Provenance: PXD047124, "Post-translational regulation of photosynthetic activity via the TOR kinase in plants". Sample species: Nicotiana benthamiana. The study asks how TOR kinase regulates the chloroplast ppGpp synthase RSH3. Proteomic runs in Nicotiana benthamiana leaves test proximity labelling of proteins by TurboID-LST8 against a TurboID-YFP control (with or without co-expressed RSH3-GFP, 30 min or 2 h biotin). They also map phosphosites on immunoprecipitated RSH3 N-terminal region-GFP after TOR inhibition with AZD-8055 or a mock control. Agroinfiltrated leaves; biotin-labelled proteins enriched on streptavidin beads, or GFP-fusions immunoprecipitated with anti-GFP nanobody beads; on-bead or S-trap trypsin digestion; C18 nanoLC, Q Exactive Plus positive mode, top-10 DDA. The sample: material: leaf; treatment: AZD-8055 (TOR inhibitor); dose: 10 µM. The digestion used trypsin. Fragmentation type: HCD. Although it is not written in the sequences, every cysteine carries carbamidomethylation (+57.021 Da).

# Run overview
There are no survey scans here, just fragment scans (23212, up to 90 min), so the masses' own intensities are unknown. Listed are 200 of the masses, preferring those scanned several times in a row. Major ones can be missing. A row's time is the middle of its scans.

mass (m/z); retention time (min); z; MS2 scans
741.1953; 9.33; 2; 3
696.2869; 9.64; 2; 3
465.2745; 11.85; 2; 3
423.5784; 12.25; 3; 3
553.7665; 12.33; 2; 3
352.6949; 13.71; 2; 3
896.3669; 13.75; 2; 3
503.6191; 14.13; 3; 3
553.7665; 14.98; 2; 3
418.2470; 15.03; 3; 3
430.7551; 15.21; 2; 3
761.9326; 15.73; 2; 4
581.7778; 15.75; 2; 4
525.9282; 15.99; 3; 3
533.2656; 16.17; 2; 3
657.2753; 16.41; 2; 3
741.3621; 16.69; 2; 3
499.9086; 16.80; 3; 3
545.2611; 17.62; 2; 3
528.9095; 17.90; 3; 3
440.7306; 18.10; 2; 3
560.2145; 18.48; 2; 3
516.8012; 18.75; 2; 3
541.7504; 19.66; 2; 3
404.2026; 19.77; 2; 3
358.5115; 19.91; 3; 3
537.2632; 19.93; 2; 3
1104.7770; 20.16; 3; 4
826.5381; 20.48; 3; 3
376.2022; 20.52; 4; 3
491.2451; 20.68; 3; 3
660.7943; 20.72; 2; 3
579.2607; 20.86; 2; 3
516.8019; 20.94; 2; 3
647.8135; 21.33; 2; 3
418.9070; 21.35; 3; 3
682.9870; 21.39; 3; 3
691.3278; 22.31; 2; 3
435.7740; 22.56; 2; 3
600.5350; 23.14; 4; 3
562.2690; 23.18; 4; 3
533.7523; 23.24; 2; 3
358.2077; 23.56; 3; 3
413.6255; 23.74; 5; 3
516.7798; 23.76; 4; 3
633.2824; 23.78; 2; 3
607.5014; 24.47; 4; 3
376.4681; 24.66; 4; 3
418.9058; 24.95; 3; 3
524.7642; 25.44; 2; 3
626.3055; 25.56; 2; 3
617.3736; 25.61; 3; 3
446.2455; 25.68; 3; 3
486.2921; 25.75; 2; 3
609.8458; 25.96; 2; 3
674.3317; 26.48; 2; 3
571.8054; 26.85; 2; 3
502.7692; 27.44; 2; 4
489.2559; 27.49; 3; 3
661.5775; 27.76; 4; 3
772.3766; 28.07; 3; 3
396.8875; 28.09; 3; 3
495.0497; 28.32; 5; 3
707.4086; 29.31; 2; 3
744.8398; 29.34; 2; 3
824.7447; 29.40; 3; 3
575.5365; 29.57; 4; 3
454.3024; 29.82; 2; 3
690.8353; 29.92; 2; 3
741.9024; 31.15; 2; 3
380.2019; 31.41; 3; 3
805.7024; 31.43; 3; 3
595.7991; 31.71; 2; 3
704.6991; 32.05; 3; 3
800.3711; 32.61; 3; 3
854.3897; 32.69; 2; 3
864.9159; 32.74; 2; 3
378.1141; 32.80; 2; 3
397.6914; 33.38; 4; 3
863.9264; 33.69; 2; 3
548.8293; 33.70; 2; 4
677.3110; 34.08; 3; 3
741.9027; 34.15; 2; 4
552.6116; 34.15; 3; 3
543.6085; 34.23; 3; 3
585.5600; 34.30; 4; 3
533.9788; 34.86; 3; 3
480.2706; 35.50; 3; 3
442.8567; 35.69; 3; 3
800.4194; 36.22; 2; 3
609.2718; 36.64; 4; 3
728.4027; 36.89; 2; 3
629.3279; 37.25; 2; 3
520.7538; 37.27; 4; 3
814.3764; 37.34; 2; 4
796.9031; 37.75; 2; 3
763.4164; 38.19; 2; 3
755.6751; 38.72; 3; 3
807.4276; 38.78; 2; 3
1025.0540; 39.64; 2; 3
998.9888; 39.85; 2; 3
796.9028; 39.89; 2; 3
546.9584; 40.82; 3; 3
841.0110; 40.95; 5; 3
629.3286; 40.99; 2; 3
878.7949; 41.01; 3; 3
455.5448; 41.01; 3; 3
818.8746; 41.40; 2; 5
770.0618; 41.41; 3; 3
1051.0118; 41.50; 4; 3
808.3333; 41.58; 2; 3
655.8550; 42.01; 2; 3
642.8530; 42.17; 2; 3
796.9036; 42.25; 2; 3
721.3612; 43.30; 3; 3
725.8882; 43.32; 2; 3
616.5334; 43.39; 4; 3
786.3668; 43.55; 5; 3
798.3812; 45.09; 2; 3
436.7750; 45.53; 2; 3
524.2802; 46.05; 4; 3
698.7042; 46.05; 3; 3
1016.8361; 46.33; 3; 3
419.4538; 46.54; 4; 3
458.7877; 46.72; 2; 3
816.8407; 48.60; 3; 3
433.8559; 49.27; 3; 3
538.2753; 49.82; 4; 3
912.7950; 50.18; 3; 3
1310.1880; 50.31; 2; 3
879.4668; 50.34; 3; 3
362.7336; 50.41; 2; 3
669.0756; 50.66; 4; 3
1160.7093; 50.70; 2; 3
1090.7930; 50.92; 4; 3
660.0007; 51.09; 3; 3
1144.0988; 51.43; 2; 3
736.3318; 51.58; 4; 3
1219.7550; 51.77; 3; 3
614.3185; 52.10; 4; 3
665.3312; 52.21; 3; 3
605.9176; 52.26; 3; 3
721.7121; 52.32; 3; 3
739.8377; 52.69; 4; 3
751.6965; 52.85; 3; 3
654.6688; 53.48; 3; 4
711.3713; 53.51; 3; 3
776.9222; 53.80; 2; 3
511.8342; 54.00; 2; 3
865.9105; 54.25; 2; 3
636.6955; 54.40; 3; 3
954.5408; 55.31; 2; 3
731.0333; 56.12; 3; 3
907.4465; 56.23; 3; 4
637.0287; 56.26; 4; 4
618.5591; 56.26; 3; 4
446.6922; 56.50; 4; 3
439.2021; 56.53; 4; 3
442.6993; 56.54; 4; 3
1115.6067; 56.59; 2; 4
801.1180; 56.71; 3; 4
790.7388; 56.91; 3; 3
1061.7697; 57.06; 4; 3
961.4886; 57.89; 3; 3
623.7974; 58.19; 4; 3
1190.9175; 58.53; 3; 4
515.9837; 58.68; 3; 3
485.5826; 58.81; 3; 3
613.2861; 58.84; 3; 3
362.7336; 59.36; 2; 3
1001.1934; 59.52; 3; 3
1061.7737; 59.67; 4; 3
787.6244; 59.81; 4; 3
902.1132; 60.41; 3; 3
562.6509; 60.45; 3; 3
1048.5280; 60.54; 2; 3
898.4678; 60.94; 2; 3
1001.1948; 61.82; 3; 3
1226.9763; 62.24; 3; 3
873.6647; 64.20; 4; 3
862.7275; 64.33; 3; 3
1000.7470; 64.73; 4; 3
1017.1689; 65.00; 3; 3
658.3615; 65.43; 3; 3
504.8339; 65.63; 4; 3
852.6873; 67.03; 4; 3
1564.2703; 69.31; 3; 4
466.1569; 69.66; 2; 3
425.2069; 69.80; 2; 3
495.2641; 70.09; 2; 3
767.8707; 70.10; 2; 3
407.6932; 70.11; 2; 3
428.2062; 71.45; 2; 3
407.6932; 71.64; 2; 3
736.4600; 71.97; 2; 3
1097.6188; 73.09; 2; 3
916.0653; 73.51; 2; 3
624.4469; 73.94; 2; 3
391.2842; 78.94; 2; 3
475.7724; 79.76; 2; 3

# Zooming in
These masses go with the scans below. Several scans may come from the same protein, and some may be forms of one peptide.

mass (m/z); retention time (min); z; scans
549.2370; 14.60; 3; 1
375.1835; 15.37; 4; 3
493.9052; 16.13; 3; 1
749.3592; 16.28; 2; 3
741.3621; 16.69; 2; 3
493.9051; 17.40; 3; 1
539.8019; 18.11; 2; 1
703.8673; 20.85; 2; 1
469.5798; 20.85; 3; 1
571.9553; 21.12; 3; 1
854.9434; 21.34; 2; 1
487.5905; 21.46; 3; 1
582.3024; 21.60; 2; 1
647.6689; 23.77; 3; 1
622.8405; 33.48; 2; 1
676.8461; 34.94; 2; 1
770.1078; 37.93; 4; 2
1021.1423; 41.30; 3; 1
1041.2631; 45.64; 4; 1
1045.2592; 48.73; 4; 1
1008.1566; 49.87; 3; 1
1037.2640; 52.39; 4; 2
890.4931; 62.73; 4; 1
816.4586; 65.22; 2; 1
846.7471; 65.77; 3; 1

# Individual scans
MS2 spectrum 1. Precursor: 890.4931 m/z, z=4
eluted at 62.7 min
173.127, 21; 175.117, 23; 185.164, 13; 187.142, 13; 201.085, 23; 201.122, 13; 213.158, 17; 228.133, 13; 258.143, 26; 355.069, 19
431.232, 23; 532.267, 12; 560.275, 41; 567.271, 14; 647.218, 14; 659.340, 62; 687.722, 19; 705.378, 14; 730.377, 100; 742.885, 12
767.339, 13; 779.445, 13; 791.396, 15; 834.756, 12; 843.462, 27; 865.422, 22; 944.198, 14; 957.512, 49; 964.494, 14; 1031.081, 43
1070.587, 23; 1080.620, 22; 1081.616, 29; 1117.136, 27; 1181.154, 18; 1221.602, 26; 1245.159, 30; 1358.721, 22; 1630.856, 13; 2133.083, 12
Labelled peaks: nothing assigned
Proposed peptides: no peptide assigned

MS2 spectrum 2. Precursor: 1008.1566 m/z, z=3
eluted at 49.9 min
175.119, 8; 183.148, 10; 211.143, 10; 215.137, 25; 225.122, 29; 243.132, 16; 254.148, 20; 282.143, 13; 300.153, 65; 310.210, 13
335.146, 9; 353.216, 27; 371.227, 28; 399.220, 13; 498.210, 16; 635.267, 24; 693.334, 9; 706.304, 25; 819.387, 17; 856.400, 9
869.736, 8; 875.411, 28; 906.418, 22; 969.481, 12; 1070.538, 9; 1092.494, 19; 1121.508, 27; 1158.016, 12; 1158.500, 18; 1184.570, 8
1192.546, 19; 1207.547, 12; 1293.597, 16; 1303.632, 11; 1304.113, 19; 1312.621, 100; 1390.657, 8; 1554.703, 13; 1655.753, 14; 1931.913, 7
Labelled peaks: y1 = 175.119; y2 = 335.146; y3 = 498.210; y4 = 635.267; y5 = 706.304; y6 = 819.387; y7 = 906.418; y9 = 1121.508; y10 = 1192.546; y11 = 1293.597; y14 = 1554.703; y15 = 1655.753; y17 = 1931.913; y19++ = 1092.494; y20++ = 1158.016; y21++ = 1207.547; y23++ = 1312.621; y25++ = 1390.657; b2 = 243.132; b3 = 300.153; b4 = 399.220; y23-NH3++ = 1304.113; b2-H2O = 225.122; b3-H2O = 282.143; a2 = 215.137; a4 = 371.227; internal PI-CO = 183.148; internal PI = 211.143; internal GVP = 254.148; internal VPI = 310.210; internal PIVMHD = 693.334
Proposed peptides:
1. ELGVPIVMHDYLTGGFTANTSLAHYCR | 0.99

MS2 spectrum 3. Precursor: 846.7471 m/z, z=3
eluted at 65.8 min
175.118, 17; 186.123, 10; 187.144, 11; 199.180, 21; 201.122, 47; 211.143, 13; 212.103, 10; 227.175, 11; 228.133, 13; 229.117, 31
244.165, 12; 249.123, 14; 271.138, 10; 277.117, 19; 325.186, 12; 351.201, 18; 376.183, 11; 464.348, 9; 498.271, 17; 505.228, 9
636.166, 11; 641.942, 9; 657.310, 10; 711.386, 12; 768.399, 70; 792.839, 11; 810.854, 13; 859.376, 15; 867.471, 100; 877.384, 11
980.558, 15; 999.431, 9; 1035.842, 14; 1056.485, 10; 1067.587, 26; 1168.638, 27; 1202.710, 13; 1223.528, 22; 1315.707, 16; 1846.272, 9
Labelled peaks: y3 = 351.201; y4 = 498.271; y6 = 711.386; y7 = 768.399; y8 = 867.471; y9 = 980.558; y10 = 1067.587; y11 = 1168.638; y12 = 1315.707; b2 = 229.117; b3 = 376.183; b4 = 505.228; b8 = 877.384; b11 = 1223.528; b8-H2O = 859.376; a2 = 201.122; internal FT = 249.123; internal VGN = 271.138; internal FE = 277.117
Proposed peptides:
1. DLFEEGSVTNMFTSIVGNVFGFK | 0.99

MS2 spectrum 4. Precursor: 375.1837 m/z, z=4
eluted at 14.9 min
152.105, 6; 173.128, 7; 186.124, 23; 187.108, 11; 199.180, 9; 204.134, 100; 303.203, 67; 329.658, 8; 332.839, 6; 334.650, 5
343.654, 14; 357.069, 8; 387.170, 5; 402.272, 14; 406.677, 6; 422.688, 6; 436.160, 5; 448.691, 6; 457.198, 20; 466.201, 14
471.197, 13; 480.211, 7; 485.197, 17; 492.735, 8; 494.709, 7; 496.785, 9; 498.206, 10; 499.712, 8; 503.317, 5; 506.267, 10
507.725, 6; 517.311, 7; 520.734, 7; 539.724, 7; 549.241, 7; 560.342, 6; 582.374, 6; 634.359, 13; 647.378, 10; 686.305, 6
Labelled peaks: y2 = 204.134; y3 = 303.203; y3++ = 152.105; y4 = 402.272; y5 = 503.317; y6 = 560.342; y7 = 647.378; b10++ = 498.206; y2-H2O = 186.124; y2-NH3 = 187.108; b11-H2O++ = 539.724
Proposed peptides:
1. M(ox)SGGDHIHSGTVVGK | 0.90

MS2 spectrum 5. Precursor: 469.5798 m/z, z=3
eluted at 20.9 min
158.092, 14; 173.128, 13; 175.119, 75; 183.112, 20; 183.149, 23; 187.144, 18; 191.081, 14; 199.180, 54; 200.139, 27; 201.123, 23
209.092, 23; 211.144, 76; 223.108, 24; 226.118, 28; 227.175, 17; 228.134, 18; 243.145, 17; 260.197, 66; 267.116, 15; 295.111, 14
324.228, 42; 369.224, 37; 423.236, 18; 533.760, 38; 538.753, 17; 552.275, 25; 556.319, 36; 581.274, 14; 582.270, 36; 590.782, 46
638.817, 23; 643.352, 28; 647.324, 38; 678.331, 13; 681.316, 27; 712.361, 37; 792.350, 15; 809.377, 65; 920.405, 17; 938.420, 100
Labelled peaks: y1 = 175.119; y3 = 423.236; y4 = 552.275; y5 = 681.316; y6 = 809.377; y7 = 938.420; y8++ = 533.760; y9++ = 590.782; y10++ = 647.324; b2 = 227.175; y1-NH3 = 158.092; y6-NH3 = 792.350; y7-H2O = 920.405; y9-NH3++ = 582.270; a2 = 199.180; internal LN-CO = 200.139; internal LN = 228.134; internal NK = 243.145
Proposed peptides:
1. ILNKEQEETFR | 0.99

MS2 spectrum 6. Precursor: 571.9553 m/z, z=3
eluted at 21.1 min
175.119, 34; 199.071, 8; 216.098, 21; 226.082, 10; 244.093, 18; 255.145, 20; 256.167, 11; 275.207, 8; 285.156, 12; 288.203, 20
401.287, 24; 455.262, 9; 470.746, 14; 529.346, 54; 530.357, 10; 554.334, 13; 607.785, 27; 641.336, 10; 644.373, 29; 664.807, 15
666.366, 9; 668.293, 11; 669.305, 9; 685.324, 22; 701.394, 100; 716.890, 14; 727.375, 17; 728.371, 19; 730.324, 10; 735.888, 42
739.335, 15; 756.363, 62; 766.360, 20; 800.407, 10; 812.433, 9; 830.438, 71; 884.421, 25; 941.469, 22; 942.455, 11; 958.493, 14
Labelled peaks: y1 = 175.119; y2 = 288.203; y3 = 401.287; y5 = 644.373; y6 = 701.394; y7 = 830.438; y8 = 958.493; y13++ = 735.888; y14++ = 800.407; b2 = 244.093; b6 = 685.324; b7 = 756.363; b8 = 884.421; y7-H2O = 812.433; y8-NH3 = 941.469; y8-H2O++ = 470.746; y13-NH3++ = 727.375; b2-H2O = 226.082; b6-NH3 = 668.293; b7-NH3 = 739.335; a2 = 216.098; a7 = 728.371
Proposed peptides:
1. NEGRDLAQEGNEIIR | 0.99

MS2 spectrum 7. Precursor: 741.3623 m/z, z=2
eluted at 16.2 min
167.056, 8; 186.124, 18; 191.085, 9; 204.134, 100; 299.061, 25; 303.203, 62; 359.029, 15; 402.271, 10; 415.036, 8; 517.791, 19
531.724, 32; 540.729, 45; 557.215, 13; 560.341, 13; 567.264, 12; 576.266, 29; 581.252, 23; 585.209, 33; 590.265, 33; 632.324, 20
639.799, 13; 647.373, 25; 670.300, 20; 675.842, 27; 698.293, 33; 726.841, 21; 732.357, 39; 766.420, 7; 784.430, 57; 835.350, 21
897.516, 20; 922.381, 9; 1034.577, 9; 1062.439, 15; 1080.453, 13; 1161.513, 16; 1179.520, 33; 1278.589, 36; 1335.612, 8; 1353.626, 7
Against scan 4, the neutral mass is about 16.00 Da lighter. The peaks in common include scan 4's y2, y3, y4, y6 and y7.
Labelled peaks: y2 = 204.134; y3 = 303.203; y4 = 402.271; y6 = 560.341; y7 = 647.373; y8 = 784.430; y9 = 897.516; y10 = 1034.577; y10++ = 517.791; y13++ = 632.324; y14++ = 675.842; b6 = 585.209; b7 = 698.293; b8 = 835.350; b9 = 922.381; b11 = 1080.453; b11++ = 540.729; b12 = 1179.520; b12++ = 590.265; b13 = 1278.589; b13++ = 639.799; b14 = 1335.612; y2-H2O = 186.124; y8-H2O = 766.420; b11-H2O = 1062.439; b11-H2O++ = 531.724; b12-H2O = 1161.513; a2 = 191.085; a6 = 557.215; a7 = 670.300; precursor-H2O++ = 732.357
Proposed peptides:
1. MSGGDHIHSGTVVGK | 0.99

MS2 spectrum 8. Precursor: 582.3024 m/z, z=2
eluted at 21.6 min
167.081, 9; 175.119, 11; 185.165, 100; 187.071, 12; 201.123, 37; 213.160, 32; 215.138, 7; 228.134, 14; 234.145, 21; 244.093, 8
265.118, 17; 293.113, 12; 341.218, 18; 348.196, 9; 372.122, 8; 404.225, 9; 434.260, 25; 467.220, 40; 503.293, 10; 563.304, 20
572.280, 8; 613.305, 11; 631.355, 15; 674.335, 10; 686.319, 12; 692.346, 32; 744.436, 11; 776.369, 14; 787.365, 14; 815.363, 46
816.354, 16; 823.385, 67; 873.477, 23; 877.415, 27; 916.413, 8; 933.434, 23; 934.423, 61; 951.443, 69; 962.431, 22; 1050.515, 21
Labelled peaks: y2 = 234.145; y4 = 434.260; y5 = 563.304; y6 = 692.346; y7 = 823.385; y8 = 951.443; y9 = 1050.515; b2 = 213.160; b3 = 341.218; y6-H2O = 674.335; y8-H2O = 933.434; y8-NH3 = 934.423; y8-H2O++ = 467.220; a2 = 185.165; internal SL = 201.123; internal VQ = 228.134
Proposed peptides:
1. IVQMEESLSK | 0.99
Likely co-fragmented peptide: YEELQVTAGR (2+, m/z 583.30): y1 = 175.119; b2 = 293.113; y4 = 404.225; y5 = 503.293; y6 = 631.355; y7 = 744.436; y8 = 873.477

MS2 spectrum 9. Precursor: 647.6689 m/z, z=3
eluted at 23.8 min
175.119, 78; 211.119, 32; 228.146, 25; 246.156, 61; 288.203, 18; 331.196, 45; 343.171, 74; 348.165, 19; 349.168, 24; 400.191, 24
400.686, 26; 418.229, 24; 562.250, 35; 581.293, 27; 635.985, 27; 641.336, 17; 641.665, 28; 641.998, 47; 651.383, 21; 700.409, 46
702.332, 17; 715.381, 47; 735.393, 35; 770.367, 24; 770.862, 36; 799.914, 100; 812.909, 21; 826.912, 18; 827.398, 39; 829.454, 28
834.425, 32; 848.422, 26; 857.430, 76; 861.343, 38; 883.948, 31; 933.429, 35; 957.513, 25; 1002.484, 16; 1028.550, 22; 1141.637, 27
Labelled peaks: y1 = 175.119; y2 = 288.203; y15++ = 857.430; b2 = 228.146; b7++ = 400.191; b14++ = 770.862; b15++ = 827.398; b16++ = 883.948; y15-H2O++ = 848.422; b2-NH3 = 211.119; precursor-H2O+++ = 641.665; precursor-NH3+++ = 641.998; internal EGR = 343.171
Proposed peptides:
1. ARNEGRDLAQEGNEIIR | 0.90

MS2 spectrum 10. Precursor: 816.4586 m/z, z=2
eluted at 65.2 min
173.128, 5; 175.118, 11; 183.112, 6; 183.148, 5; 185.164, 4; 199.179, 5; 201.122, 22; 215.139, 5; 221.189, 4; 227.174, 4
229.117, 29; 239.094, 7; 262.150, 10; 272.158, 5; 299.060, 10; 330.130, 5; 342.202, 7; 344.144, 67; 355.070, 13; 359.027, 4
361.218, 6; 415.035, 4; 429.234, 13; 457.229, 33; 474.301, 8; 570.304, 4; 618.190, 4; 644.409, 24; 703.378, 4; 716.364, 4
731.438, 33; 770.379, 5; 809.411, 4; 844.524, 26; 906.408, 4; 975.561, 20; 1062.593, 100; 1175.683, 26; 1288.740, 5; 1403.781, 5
Labelled peaks: y1 = 175.118; y2 = 262.150; y3 = 361.218; y4 = 474.301; y6 = 644.409; y7 = 731.438; y8 = 844.524; y9 = 975.561; y10 = 1062.593; y11 = 1175.683; y13 = 1403.781; b2 = 229.117; b3 = 344.144; b4 = 457.229; b7-H2O = 770.379; a2 = 201.122; a4 = 429.234; internal LI-CO = 199.179; internal LI = 227.174; internal LDL = 342.202
Proposed peptides:
1. DLDLISMLSGLLVSR | 0.99

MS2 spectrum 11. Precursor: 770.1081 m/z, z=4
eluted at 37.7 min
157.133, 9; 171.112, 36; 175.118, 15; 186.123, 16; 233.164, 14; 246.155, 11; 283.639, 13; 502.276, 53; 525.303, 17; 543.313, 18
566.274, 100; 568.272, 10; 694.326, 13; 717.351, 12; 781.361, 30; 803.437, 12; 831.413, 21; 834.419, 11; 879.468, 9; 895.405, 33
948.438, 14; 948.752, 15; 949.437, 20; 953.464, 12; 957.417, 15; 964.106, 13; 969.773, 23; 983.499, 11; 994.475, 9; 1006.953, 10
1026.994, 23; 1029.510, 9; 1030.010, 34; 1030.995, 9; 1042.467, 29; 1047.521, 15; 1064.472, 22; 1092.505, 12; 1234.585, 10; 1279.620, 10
Labelled peaks: y1 = 175.118; y4 = 566.274; y4++ = 283.639; y5 = 694.326; y6 = 781.361; y7 = 895.405; y8 = 994.475; y24+++ = 969.773; b2 = 171.112; b11 = 1234.585; b18++ = 1042.467; y4-CH4SO = 502.276; y7-CH4SO = 831.413
Proposed peptides:
1. AVYECLRGGLDFTKDDENVNSQPFM(ox)R | 0.90

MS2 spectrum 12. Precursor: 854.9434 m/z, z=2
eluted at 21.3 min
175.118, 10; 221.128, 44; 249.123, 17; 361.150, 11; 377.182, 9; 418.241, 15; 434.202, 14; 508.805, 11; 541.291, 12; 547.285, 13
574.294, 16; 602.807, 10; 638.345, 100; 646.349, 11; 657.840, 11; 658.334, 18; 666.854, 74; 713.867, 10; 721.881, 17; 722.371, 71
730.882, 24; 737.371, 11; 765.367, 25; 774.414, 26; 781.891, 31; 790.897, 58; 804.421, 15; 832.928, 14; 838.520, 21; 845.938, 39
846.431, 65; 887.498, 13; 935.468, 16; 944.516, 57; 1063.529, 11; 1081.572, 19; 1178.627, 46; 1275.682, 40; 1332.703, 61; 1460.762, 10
Labelled peaks: y3 = 418.241; y4 = 547.285; y5 = 646.349; y6 = 774.414; y7 = 887.498; y8 = 944.516; y9 = 1081.572; y9++ = 541.291; y10 = 1178.627; y11 = 1275.682; y11++ = 638.345; y12 = 1332.703; y12++ = 666.854; y13 = 1460.762; y13++ = 730.882; y14++ = 804.421; b2 = 249.123; b3 = 377.182; b4 = 434.202; b7 = 765.367; b9 = 935.468; b10 = 1063.529; b14++ = 781.891; y12-H2O++ = 657.840; y12-NH3++ = 658.334; y13-H2O++ = 721.881; y13-NH3++ = 722.371; a2 = 221.128; a7 = 737.371; precursor-H2O++ = 845.938; precursor-NH3++ = 846.431
Proposed peptides:
1. TFQGPPHGIQVERDK | 0.99

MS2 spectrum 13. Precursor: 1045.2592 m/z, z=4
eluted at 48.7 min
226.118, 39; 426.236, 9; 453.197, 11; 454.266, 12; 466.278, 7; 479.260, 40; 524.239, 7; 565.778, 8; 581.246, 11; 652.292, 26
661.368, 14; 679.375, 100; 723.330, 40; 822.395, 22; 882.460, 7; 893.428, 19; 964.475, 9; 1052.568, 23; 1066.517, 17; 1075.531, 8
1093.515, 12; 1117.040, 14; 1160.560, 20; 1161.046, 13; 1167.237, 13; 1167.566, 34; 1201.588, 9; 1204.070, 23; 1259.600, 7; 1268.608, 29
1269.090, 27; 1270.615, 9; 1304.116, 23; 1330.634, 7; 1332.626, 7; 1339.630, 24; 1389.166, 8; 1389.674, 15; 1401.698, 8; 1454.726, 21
Labelled peaks: y3 = 466.278; y7 = 882.460; y9 = 1052.568; y12 = 1454.726; y18++ = 1066.517; y19++ = 1117.040; y20++ = 1160.560; y21++ = 1204.070; y22++ = 1268.608; y23++ = 1304.116; y24++ = 1339.630; y24+++ = 893.428; y25++ = 1389.166; y33+++ = 1167.237; b4 = 426.236; b7 = 679.375; b15 = 1401.698; y22-H2O++ = 1259.600; y24-H2O++ = 1330.634; b7-H2O = 661.368; internal PQ = 226.118; internal PPEE = 453.197; internal PQPGV = 479.260; internal PPEEA = 524.239; y33+++ isotope = 1167.566; y25++ isotope = 1389.674
Proposed peptides:
1. VTPQPGVPPEEAGAAVAAESSTGTW(diox)TTVWTDGLTSLDRYK | 0.35
2. other | 0.65

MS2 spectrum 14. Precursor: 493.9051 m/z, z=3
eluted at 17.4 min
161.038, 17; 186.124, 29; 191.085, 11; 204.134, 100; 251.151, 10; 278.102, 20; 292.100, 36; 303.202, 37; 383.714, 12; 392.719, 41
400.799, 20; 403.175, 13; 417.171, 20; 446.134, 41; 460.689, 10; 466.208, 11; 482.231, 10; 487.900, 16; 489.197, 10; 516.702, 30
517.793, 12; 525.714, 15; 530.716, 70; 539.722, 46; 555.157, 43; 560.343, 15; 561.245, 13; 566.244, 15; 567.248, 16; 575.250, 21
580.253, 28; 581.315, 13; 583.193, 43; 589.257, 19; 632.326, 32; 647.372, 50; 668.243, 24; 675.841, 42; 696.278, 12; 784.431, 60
Relative to scan 4, the neutral mass is about 18.01 Da lighter. Shared peaks include scan 4's y2, y3, y6 and y7. Shifted by that mass, divided by the ion's charge: that scan's b10++ to 489.197.
Labelled peaks: y2 = 204.134; y3 = 303.202; y6 = 560.343; y7 = 647.372; y8 = 784.431; y8++ = 392.719; y10++ = 517.793; y13++ = 632.326; b5 = 446.134; b6 = 583.193; b6++ = 292.100; b7 = 696.278; b8++ = 417.171; b9++ = 460.689; b10++ = 489.197; b11++ = 539.722; b12++ = 589.257; y2-H2O = 186.124; y8-H2O++ = 383.714; b11-H2O++ = 530.716; b12-H2O++ = 580.253; precursor-H2O+++ = 487.900; internal HI = 251.151
Proposed peptides:
1. M(ox)S(-h2o)GGDHIHSGTVVGK | 0.90

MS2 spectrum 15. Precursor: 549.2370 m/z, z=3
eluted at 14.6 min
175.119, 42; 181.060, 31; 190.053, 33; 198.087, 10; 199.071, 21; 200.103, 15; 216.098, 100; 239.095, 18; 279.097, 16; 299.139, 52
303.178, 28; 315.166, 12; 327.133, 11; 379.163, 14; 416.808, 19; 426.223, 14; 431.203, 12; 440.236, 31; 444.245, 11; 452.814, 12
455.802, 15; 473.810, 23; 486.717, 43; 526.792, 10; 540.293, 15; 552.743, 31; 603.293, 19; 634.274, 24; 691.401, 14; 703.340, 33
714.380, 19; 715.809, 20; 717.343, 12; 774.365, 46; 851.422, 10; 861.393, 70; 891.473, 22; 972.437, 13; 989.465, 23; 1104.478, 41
Labelled peaks: y1 = 175.119; y2 = 303.178; y3 = 440.236; y4 = 603.293; y5 = 717.343; y6 = 774.365; y7 = 861.393; y7++ = 431.203; y8 = 989.465; y9 = 1104.478; y9++ = 552.743; y10++ = 634.274; y11++ = 715.809; b2 = 216.098; b3 = 379.163; y8-NH3 = 972.437; y8-NH3++ = 486.717; b2-H2O = 198.087; b2-NH3 = 199.071; internal YD = 279.097; internal YY-CO = 299.139; internal YY = 327.133
Proposed peptides:
1. SQYYDQSGNYHQR | 0.99

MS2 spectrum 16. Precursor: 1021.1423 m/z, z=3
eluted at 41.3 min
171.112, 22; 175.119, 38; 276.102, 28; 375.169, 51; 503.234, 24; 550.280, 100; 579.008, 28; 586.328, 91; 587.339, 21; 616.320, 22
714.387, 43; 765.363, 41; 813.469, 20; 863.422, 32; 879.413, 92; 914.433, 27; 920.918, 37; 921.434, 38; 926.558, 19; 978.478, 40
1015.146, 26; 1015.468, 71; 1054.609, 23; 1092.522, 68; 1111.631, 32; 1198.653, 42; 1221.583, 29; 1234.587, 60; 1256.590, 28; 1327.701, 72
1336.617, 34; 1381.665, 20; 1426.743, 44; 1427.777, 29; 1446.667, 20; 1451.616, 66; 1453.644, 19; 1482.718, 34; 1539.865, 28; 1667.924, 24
Compared with scan 11, this peptide measures about 16.00 Da lighter. The peaks in common include scan 11's b2, b11 and y1. Shifted by that mass: that scan's y4 to 550.280, y6 to 765.363, y7 to 879.413, y8 to 978.478.
Labelled peaks: y1 = 175.119; y4 = 550.280; y6 = 765.363; y7 = 879.413; y8 = 978.478; y9 = 1092.522; y10 = 1221.583; y11 = 1336.617; y12 = 1451.616; y15++ = 914.433; b2 = 171.112; b11 = 1234.587; b12 = 1381.665; b13 = 1482.718; b15++ = 863.422; b16++ = 920.918; b22++ = 1256.590; precursor-H2O+++ = 1015.146; precursor-NH3+++ = 1015.468
Proposed peptides:
1. AVYECLRGGLDFTKDDENVNSQPFMR | 0.99

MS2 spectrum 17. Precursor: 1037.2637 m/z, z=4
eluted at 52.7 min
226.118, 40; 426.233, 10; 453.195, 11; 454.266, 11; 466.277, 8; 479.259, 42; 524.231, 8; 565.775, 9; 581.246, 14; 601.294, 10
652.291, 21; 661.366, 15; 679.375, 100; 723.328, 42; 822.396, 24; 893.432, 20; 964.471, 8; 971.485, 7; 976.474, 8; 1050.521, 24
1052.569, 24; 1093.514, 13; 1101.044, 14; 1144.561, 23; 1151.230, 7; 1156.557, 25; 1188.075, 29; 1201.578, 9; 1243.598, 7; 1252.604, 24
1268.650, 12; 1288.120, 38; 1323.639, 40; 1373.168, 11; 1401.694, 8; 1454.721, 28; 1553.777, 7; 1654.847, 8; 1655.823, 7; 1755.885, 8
Labelled peaks: y3 = 466.277; y9 = 1052.569; y11 = 1268.650; y12 = 1454.721; y13 = 1553.777; y14 = 1654.847; y15 = 1755.885; y16++ = 971.485; y18++ = 1050.521; y19++ = 1101.044; y20++ = 1144.561; y21++ = 1188.075; y22++ = 1252.604; y23++ = 1288.120; y24++ = 1323.639; y25++ = 1373.168; y33+++ = 1156.557; b4 = 426.233; b7 = 679.375; b15 = 1401.694; y22-H2O++ = 1243.598; b7-H2O = 661.366; internal PQ = 226.118; internal PPEE = 453.195; internal PQPGV = 479.259; internal PPEEA = 524.231
Proposed peptides:
1. VTPQPGVPPEEAGAAVAAESSTGTWTTVWTDGLTSLDRYK | 0.90

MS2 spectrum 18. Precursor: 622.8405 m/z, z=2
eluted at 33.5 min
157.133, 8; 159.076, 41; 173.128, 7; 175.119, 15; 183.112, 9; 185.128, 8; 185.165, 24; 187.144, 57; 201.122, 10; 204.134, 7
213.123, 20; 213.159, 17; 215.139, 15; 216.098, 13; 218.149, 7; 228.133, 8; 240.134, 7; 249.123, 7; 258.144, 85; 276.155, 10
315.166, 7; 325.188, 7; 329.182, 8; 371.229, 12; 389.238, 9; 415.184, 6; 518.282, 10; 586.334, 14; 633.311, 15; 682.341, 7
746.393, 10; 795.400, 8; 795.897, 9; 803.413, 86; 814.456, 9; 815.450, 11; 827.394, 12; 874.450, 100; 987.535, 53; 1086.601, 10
Labelled peaks: y2 = 276.155; y3 = 389.238; y4 = 518.282; y5 = 633.311; y6 = 746.393; y7 = 803.413; y8 = 874.450; y9 = 987.535; y10 = 1086.601; b2 = 159.076; b3 = 258.144; b4 = 371.229; b3-H2O = 240.134; internal LA-CO = 157.133; internal LA = 185.128; internal VL-CO = 185.165; internal VL = 213.159; internal GIDE = 415.184
Proposed peptides:
1. SAVLAGIDELEK | 0.99

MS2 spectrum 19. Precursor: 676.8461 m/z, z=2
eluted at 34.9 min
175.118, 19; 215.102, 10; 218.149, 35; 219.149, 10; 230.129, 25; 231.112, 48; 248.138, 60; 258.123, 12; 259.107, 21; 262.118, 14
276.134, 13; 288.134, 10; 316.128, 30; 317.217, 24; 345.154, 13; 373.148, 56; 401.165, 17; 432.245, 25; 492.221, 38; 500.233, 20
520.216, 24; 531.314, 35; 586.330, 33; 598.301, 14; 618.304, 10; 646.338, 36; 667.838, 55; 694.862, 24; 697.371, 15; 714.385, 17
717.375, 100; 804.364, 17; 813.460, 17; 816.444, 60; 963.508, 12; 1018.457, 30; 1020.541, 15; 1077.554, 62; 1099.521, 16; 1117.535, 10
Labelled peaks: y2 = 218.149; y3 = 317.217; y4 = 432.245; y5 = 531.314; y6 = 646.338; y7 = 717.375; y8 = 816.444; y9 = 963.508; y10 = 1020.541; y11 = 1077.554; b2 = 276.134; b2-H2O = 258.123; b2-NH3 = 259.107; b3-NH3 = 316.128; b4-NH3 = 373.148; b5-NH3 = 520.216; b6-H2O = 618.304; b8-H2O = 804.364; b10-H2O = 1018.457; b11-H2O = 1117.535; a2 = 248.138; precursor-H2O++ = 667.838; internal DV = 215.102; internal FGG = 262.118; internal ADVD = 401.165
Proposed peptides:
1. QFGGFVADVDVAK | 0.99

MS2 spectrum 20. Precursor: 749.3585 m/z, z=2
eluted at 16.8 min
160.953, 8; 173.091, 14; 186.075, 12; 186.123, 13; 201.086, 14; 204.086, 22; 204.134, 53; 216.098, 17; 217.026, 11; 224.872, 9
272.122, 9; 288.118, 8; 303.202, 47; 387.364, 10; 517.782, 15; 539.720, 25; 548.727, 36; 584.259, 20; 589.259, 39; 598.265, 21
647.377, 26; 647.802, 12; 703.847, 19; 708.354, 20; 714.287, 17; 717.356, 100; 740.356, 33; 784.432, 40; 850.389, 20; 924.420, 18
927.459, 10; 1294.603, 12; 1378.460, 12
Labelled peaks: y2 = 204.134; y3 = 303.202; y7 = 647.377; y8 = 784.432; y10++ = 517.782; b7 = 714.287; b11++ = 548.727; b12++ = 598.265; b13 = 1294.603; b13++ = 647.802; y2-H2O = 186.123; b11-H2O++ = 539.720; b12-H2O++ = 589.259; precursor-CH4SO++ = 717.356; precursor-H2O++ = 740.356
Proposed peptides:
1. M(ox)SGGDHIHSGTVVGK | 0.40
2. other | 0.60

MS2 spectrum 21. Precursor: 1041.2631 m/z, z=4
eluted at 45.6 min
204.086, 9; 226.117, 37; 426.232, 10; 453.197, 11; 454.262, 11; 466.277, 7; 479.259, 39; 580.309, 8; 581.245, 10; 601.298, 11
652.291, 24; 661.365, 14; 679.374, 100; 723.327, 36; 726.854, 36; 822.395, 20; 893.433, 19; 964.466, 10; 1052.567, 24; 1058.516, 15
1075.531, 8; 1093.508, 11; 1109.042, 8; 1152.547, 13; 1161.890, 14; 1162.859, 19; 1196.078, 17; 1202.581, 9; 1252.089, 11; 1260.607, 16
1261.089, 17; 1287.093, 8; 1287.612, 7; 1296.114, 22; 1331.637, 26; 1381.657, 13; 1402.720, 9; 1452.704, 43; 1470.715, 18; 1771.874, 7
Labelled peaks: y3 = 466.277; y9 = 1052.567; y12 = 1470.715; y18++ = 1058.516; y19++ = 1109.042; y20++ = 1152.547; y21++ = 1196.078; y22++ = 1260.607; y23++ = 1296.114; y24++ = 1331.637; y33+++ = 1161.890; b4 = 426.232; b6 = 580.309; b7 = 679.374; b19 = 1771.874; y12-H2O = 1452.704; y12-H2O++ = 726.854; y22-NH3++ = 1252.089; y23-H2O++ = 1287.093; y23-NH3++ = 1287.612; b7-H2O = 661.365; internal PQ = 226.117; internal PPEE = 453.197; internal PQPGV = 479.259
Proposed peptides:
1. VTPQPGVPPEEAGAAVAAESSTGTWTTVW(ox)TDGLTSLDRYK | 0.35
2. other | 0.65

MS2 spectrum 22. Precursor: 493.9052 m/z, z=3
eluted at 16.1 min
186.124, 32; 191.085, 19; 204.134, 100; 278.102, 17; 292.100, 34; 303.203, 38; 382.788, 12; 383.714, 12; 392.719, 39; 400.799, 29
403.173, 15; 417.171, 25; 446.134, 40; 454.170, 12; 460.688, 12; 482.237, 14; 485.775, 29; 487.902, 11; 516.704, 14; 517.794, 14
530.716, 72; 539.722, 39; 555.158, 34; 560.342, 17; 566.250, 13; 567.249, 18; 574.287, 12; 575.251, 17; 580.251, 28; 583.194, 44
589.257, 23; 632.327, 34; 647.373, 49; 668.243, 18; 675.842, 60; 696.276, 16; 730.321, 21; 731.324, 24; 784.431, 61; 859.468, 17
Same precursor as scan 14. Recurring here: scan 14's y2, y3, y6, y7, y8, y8++, y10++ and y13++.
Labelled peaks: y2 = 204.134; y3 = 303.203; y6 = 560.342; y7 = 647.373; y8 = 784.431; y8++ = 392.719; y10++ = 517.794; y13++ = 632.327; b5 = 446.134; b6 = 583.194; b6++ = 292.100; b7 = 696.276; b8++ = 417.171; b9++ = 460.688; b11++ = 539.722; b12++ = 589.257; y2-H2O = 186.124; y8-H2O++ = 383.714; b11-H2O++ = 530.716; b12-H2O++ = 580.251; precursor-H2O+++ = 487.902
Proposed peptides:
1. M(ox)S(-h2o)GGDHIHSGTVVGK | 0.90

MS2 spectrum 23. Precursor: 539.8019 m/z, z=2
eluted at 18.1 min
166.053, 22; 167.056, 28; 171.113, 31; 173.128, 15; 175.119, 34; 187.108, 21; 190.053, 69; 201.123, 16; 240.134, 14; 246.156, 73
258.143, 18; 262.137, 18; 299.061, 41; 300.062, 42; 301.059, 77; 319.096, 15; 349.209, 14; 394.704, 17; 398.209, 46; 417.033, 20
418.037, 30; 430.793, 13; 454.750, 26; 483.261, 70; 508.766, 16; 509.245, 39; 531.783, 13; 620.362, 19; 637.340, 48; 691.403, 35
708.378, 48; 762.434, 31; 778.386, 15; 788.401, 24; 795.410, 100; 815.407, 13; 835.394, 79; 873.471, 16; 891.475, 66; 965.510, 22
Labelled peaks: y1 = 175.119; y4 = 509.245; y5 = 637.340; y6 = 708.378; y7 = 795.410; y7++ = 398.209; y8++ = 454.750; y9 = 965.510; y9++ = 483.261; b2 = 171.113; y7-NH3 = 778.386; y8-NH3 = 891.475; internal LS-CO = 173.128; internal LS = 201.123; internal GLS-H2O = 240.134; internal GLS = 258.143
Proposed peptides:
1. LGLSAKNYGR | 0.99

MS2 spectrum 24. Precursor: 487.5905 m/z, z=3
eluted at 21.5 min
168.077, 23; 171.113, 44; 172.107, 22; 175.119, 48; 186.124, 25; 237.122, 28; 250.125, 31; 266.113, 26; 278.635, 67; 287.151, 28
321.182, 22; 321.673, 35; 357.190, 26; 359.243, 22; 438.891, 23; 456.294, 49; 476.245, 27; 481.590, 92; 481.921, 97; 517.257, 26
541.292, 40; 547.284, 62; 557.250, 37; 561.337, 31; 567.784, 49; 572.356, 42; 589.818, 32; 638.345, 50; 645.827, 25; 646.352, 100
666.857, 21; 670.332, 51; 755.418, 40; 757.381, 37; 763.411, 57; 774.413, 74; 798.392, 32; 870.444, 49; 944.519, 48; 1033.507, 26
Against scan 12, this peptide measures about 248.12 Da lighter. The peaks in common include that scan's y4, y5, y6, y8, y9++, y11++ and y12++. Moved by the same mass: that scan's b7 to 517.257 (b5 here).
Labelled peaks: y4 = 547.284; y5 = 646.352; y6 = 774.413; y8 = 944.519; y9++ = 541.292; y10++ = 589.818; y11++ = 638.345; y12++ = 666.857; b5 = 517.257; y6-NH3 = 757.381; b2-H2O = 168.077; b3-NH3 = 266.113; b5-H2O++ = 250.125; b6-NH3 = 557.250; b6-H2O++ = 278.635; b7-NH3 = 670.332; b8-NH3 = 798.392; precursor-H2O+++ = 481.590; precursor-NH3+++ = 481.921; internal GI = 171.113
Proposed peptides:
1. QGPPHGIQVERDK | 0.99

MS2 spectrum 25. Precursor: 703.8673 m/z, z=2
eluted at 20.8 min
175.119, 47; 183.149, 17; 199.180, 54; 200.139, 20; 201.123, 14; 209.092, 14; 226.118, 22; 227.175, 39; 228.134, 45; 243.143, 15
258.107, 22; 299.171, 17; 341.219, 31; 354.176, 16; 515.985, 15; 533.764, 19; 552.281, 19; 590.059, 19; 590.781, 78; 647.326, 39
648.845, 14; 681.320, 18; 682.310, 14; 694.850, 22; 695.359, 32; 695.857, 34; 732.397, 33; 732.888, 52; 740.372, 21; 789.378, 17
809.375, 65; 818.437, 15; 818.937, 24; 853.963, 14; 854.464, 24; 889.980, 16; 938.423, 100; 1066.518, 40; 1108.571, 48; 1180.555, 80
Same neutral mass as scan 5, in a different charge state and at about the same time. Recurring here: that scan's y1, y4, y5, y6, y7, y8++, y9++ and y10++.
Labelled peaks: y1 = 175.119; y4 = 552.281; y5 = 681.320; y6 = 809.375; y7 = 938.423; y8 = 1066.518; y8++ = 533.764; y9 = 1180.555; y9++ = 590.781; y10++ = 647.326; b2 = 227.175; b3 = 341.219; a2 = 199.180; precursor-NH3++ = 695.359; internal LN-CO = 200.139; internal LN = 228.134; internal NK = 243.143; internal EQ = 258.107; precursor-NH3++ isotope = 695.857
Proposed peptides:
1. ILNKEQEETFR | 0.99

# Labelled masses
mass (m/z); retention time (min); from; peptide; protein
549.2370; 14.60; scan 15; SQYYDQSGNYHQR; Uncharacterized protein LOC104233745 isoform X1 (A0A1U7XEV8)
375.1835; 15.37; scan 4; M(ox)SGGDHIHSGTVVGK; rbcL
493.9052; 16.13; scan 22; M(ox)S(-h2o)GGDHIHSGTVVGK; rbcL
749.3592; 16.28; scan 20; M(ox)SGGDHIHSGTVVGK (only a guess); rbcL, if the peptide is right
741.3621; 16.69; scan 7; MSGGDHIHSGTVVGK; rbcL
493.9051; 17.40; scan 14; M(ox)S(-h2o)GGDHIHSGTVVGK; rbcL
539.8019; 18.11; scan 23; LGLSAKNYGR; rbcL
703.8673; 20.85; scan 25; ILNKEQEETFR; a variant or close relative of Uncharacterized protein LOC104233745 isoform X1 (A0A1U7XEV8)
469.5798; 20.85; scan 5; ILNKEQEETFR; a variant or close relative of Uncharacterized protein LOC104233745 isoform X1 (A0A1U7XEV8)
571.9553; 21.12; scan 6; NEGRDLAQEGNEIIR; rbcL
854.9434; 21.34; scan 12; TFQGPPHGIQVERDK; rbcL
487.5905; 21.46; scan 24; QGPPHGIQVERDK; rbcL
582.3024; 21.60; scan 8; IVQMEESLSK; Uncharacterized protein LOC104233745 isoform X1 (A0A1U7XEV8)
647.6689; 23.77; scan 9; ARNEGRDLAQEGNEIIR; rbcL
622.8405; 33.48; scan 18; SAVLAGIDELEK; Uncharacterized protein LOC104233745 isoform X1 (A0A1U7XEV8)
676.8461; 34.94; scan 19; QFGGFVADVDVAK; Heme-binding protein 2 (A0A1U7W877)
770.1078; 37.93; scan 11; AVYECLRGGLDFTKDDENVNSQPFM(ox)R; rbcL
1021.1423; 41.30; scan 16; AVYECLRGGLDFTKDDENVNSQPFMR; rbcL
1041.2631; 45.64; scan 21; VTPQPGVPPEEAGAAVAAESSTGTWTTVW(ox)TDGLTSLDRYK (only a guess); rbcL, if the peptide is right
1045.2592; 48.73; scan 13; VTPQPGVPPEEAGAAVAAESSTGTW(diox)TTVWTDGLTSLDRYK (only a guess); rbcL, if the peptide is right
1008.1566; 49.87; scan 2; ELGVPIVMHDYLTGGFTANTSLAHYCR; rbcL
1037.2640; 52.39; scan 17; VTPQPGVPPEEAGAAVAAESSTGTWTTVWTDGLTSLDRYK; rbcL
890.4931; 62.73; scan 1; unknown; -
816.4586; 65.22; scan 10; DLDLISMLSGLLVSR; Uncharacterized protein LOC104233745 isoform X1 (A0A1U7XEV8)
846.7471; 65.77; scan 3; DLFEEGSVTNMFTSIVGNVFGFK; rbcL

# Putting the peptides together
- Scans 2, 3, 4, 6, 7, 9, 11, 12, 14, 16, 17, 22, 23 and 24: 10 peptides of Ribulose bisphosphate carboxylase large chain (rbcL, Q3C1J4, Nicotiana sylvestris). These scans cover residues 42-81, 106-128, 147-161, 178-213, 259-285, 320-334 and 430-446 of its 477 residues. Scans 13, 20 and 21 may belong here too.
- Scans 5, 8, 10, 15, 18 and 25: 5 peptides of Uncharacterized protein LOC104233745 isoform X1 (LOC104233745, A0A1U7XEV8, Nicotiana sylvestris) or of its close relatives.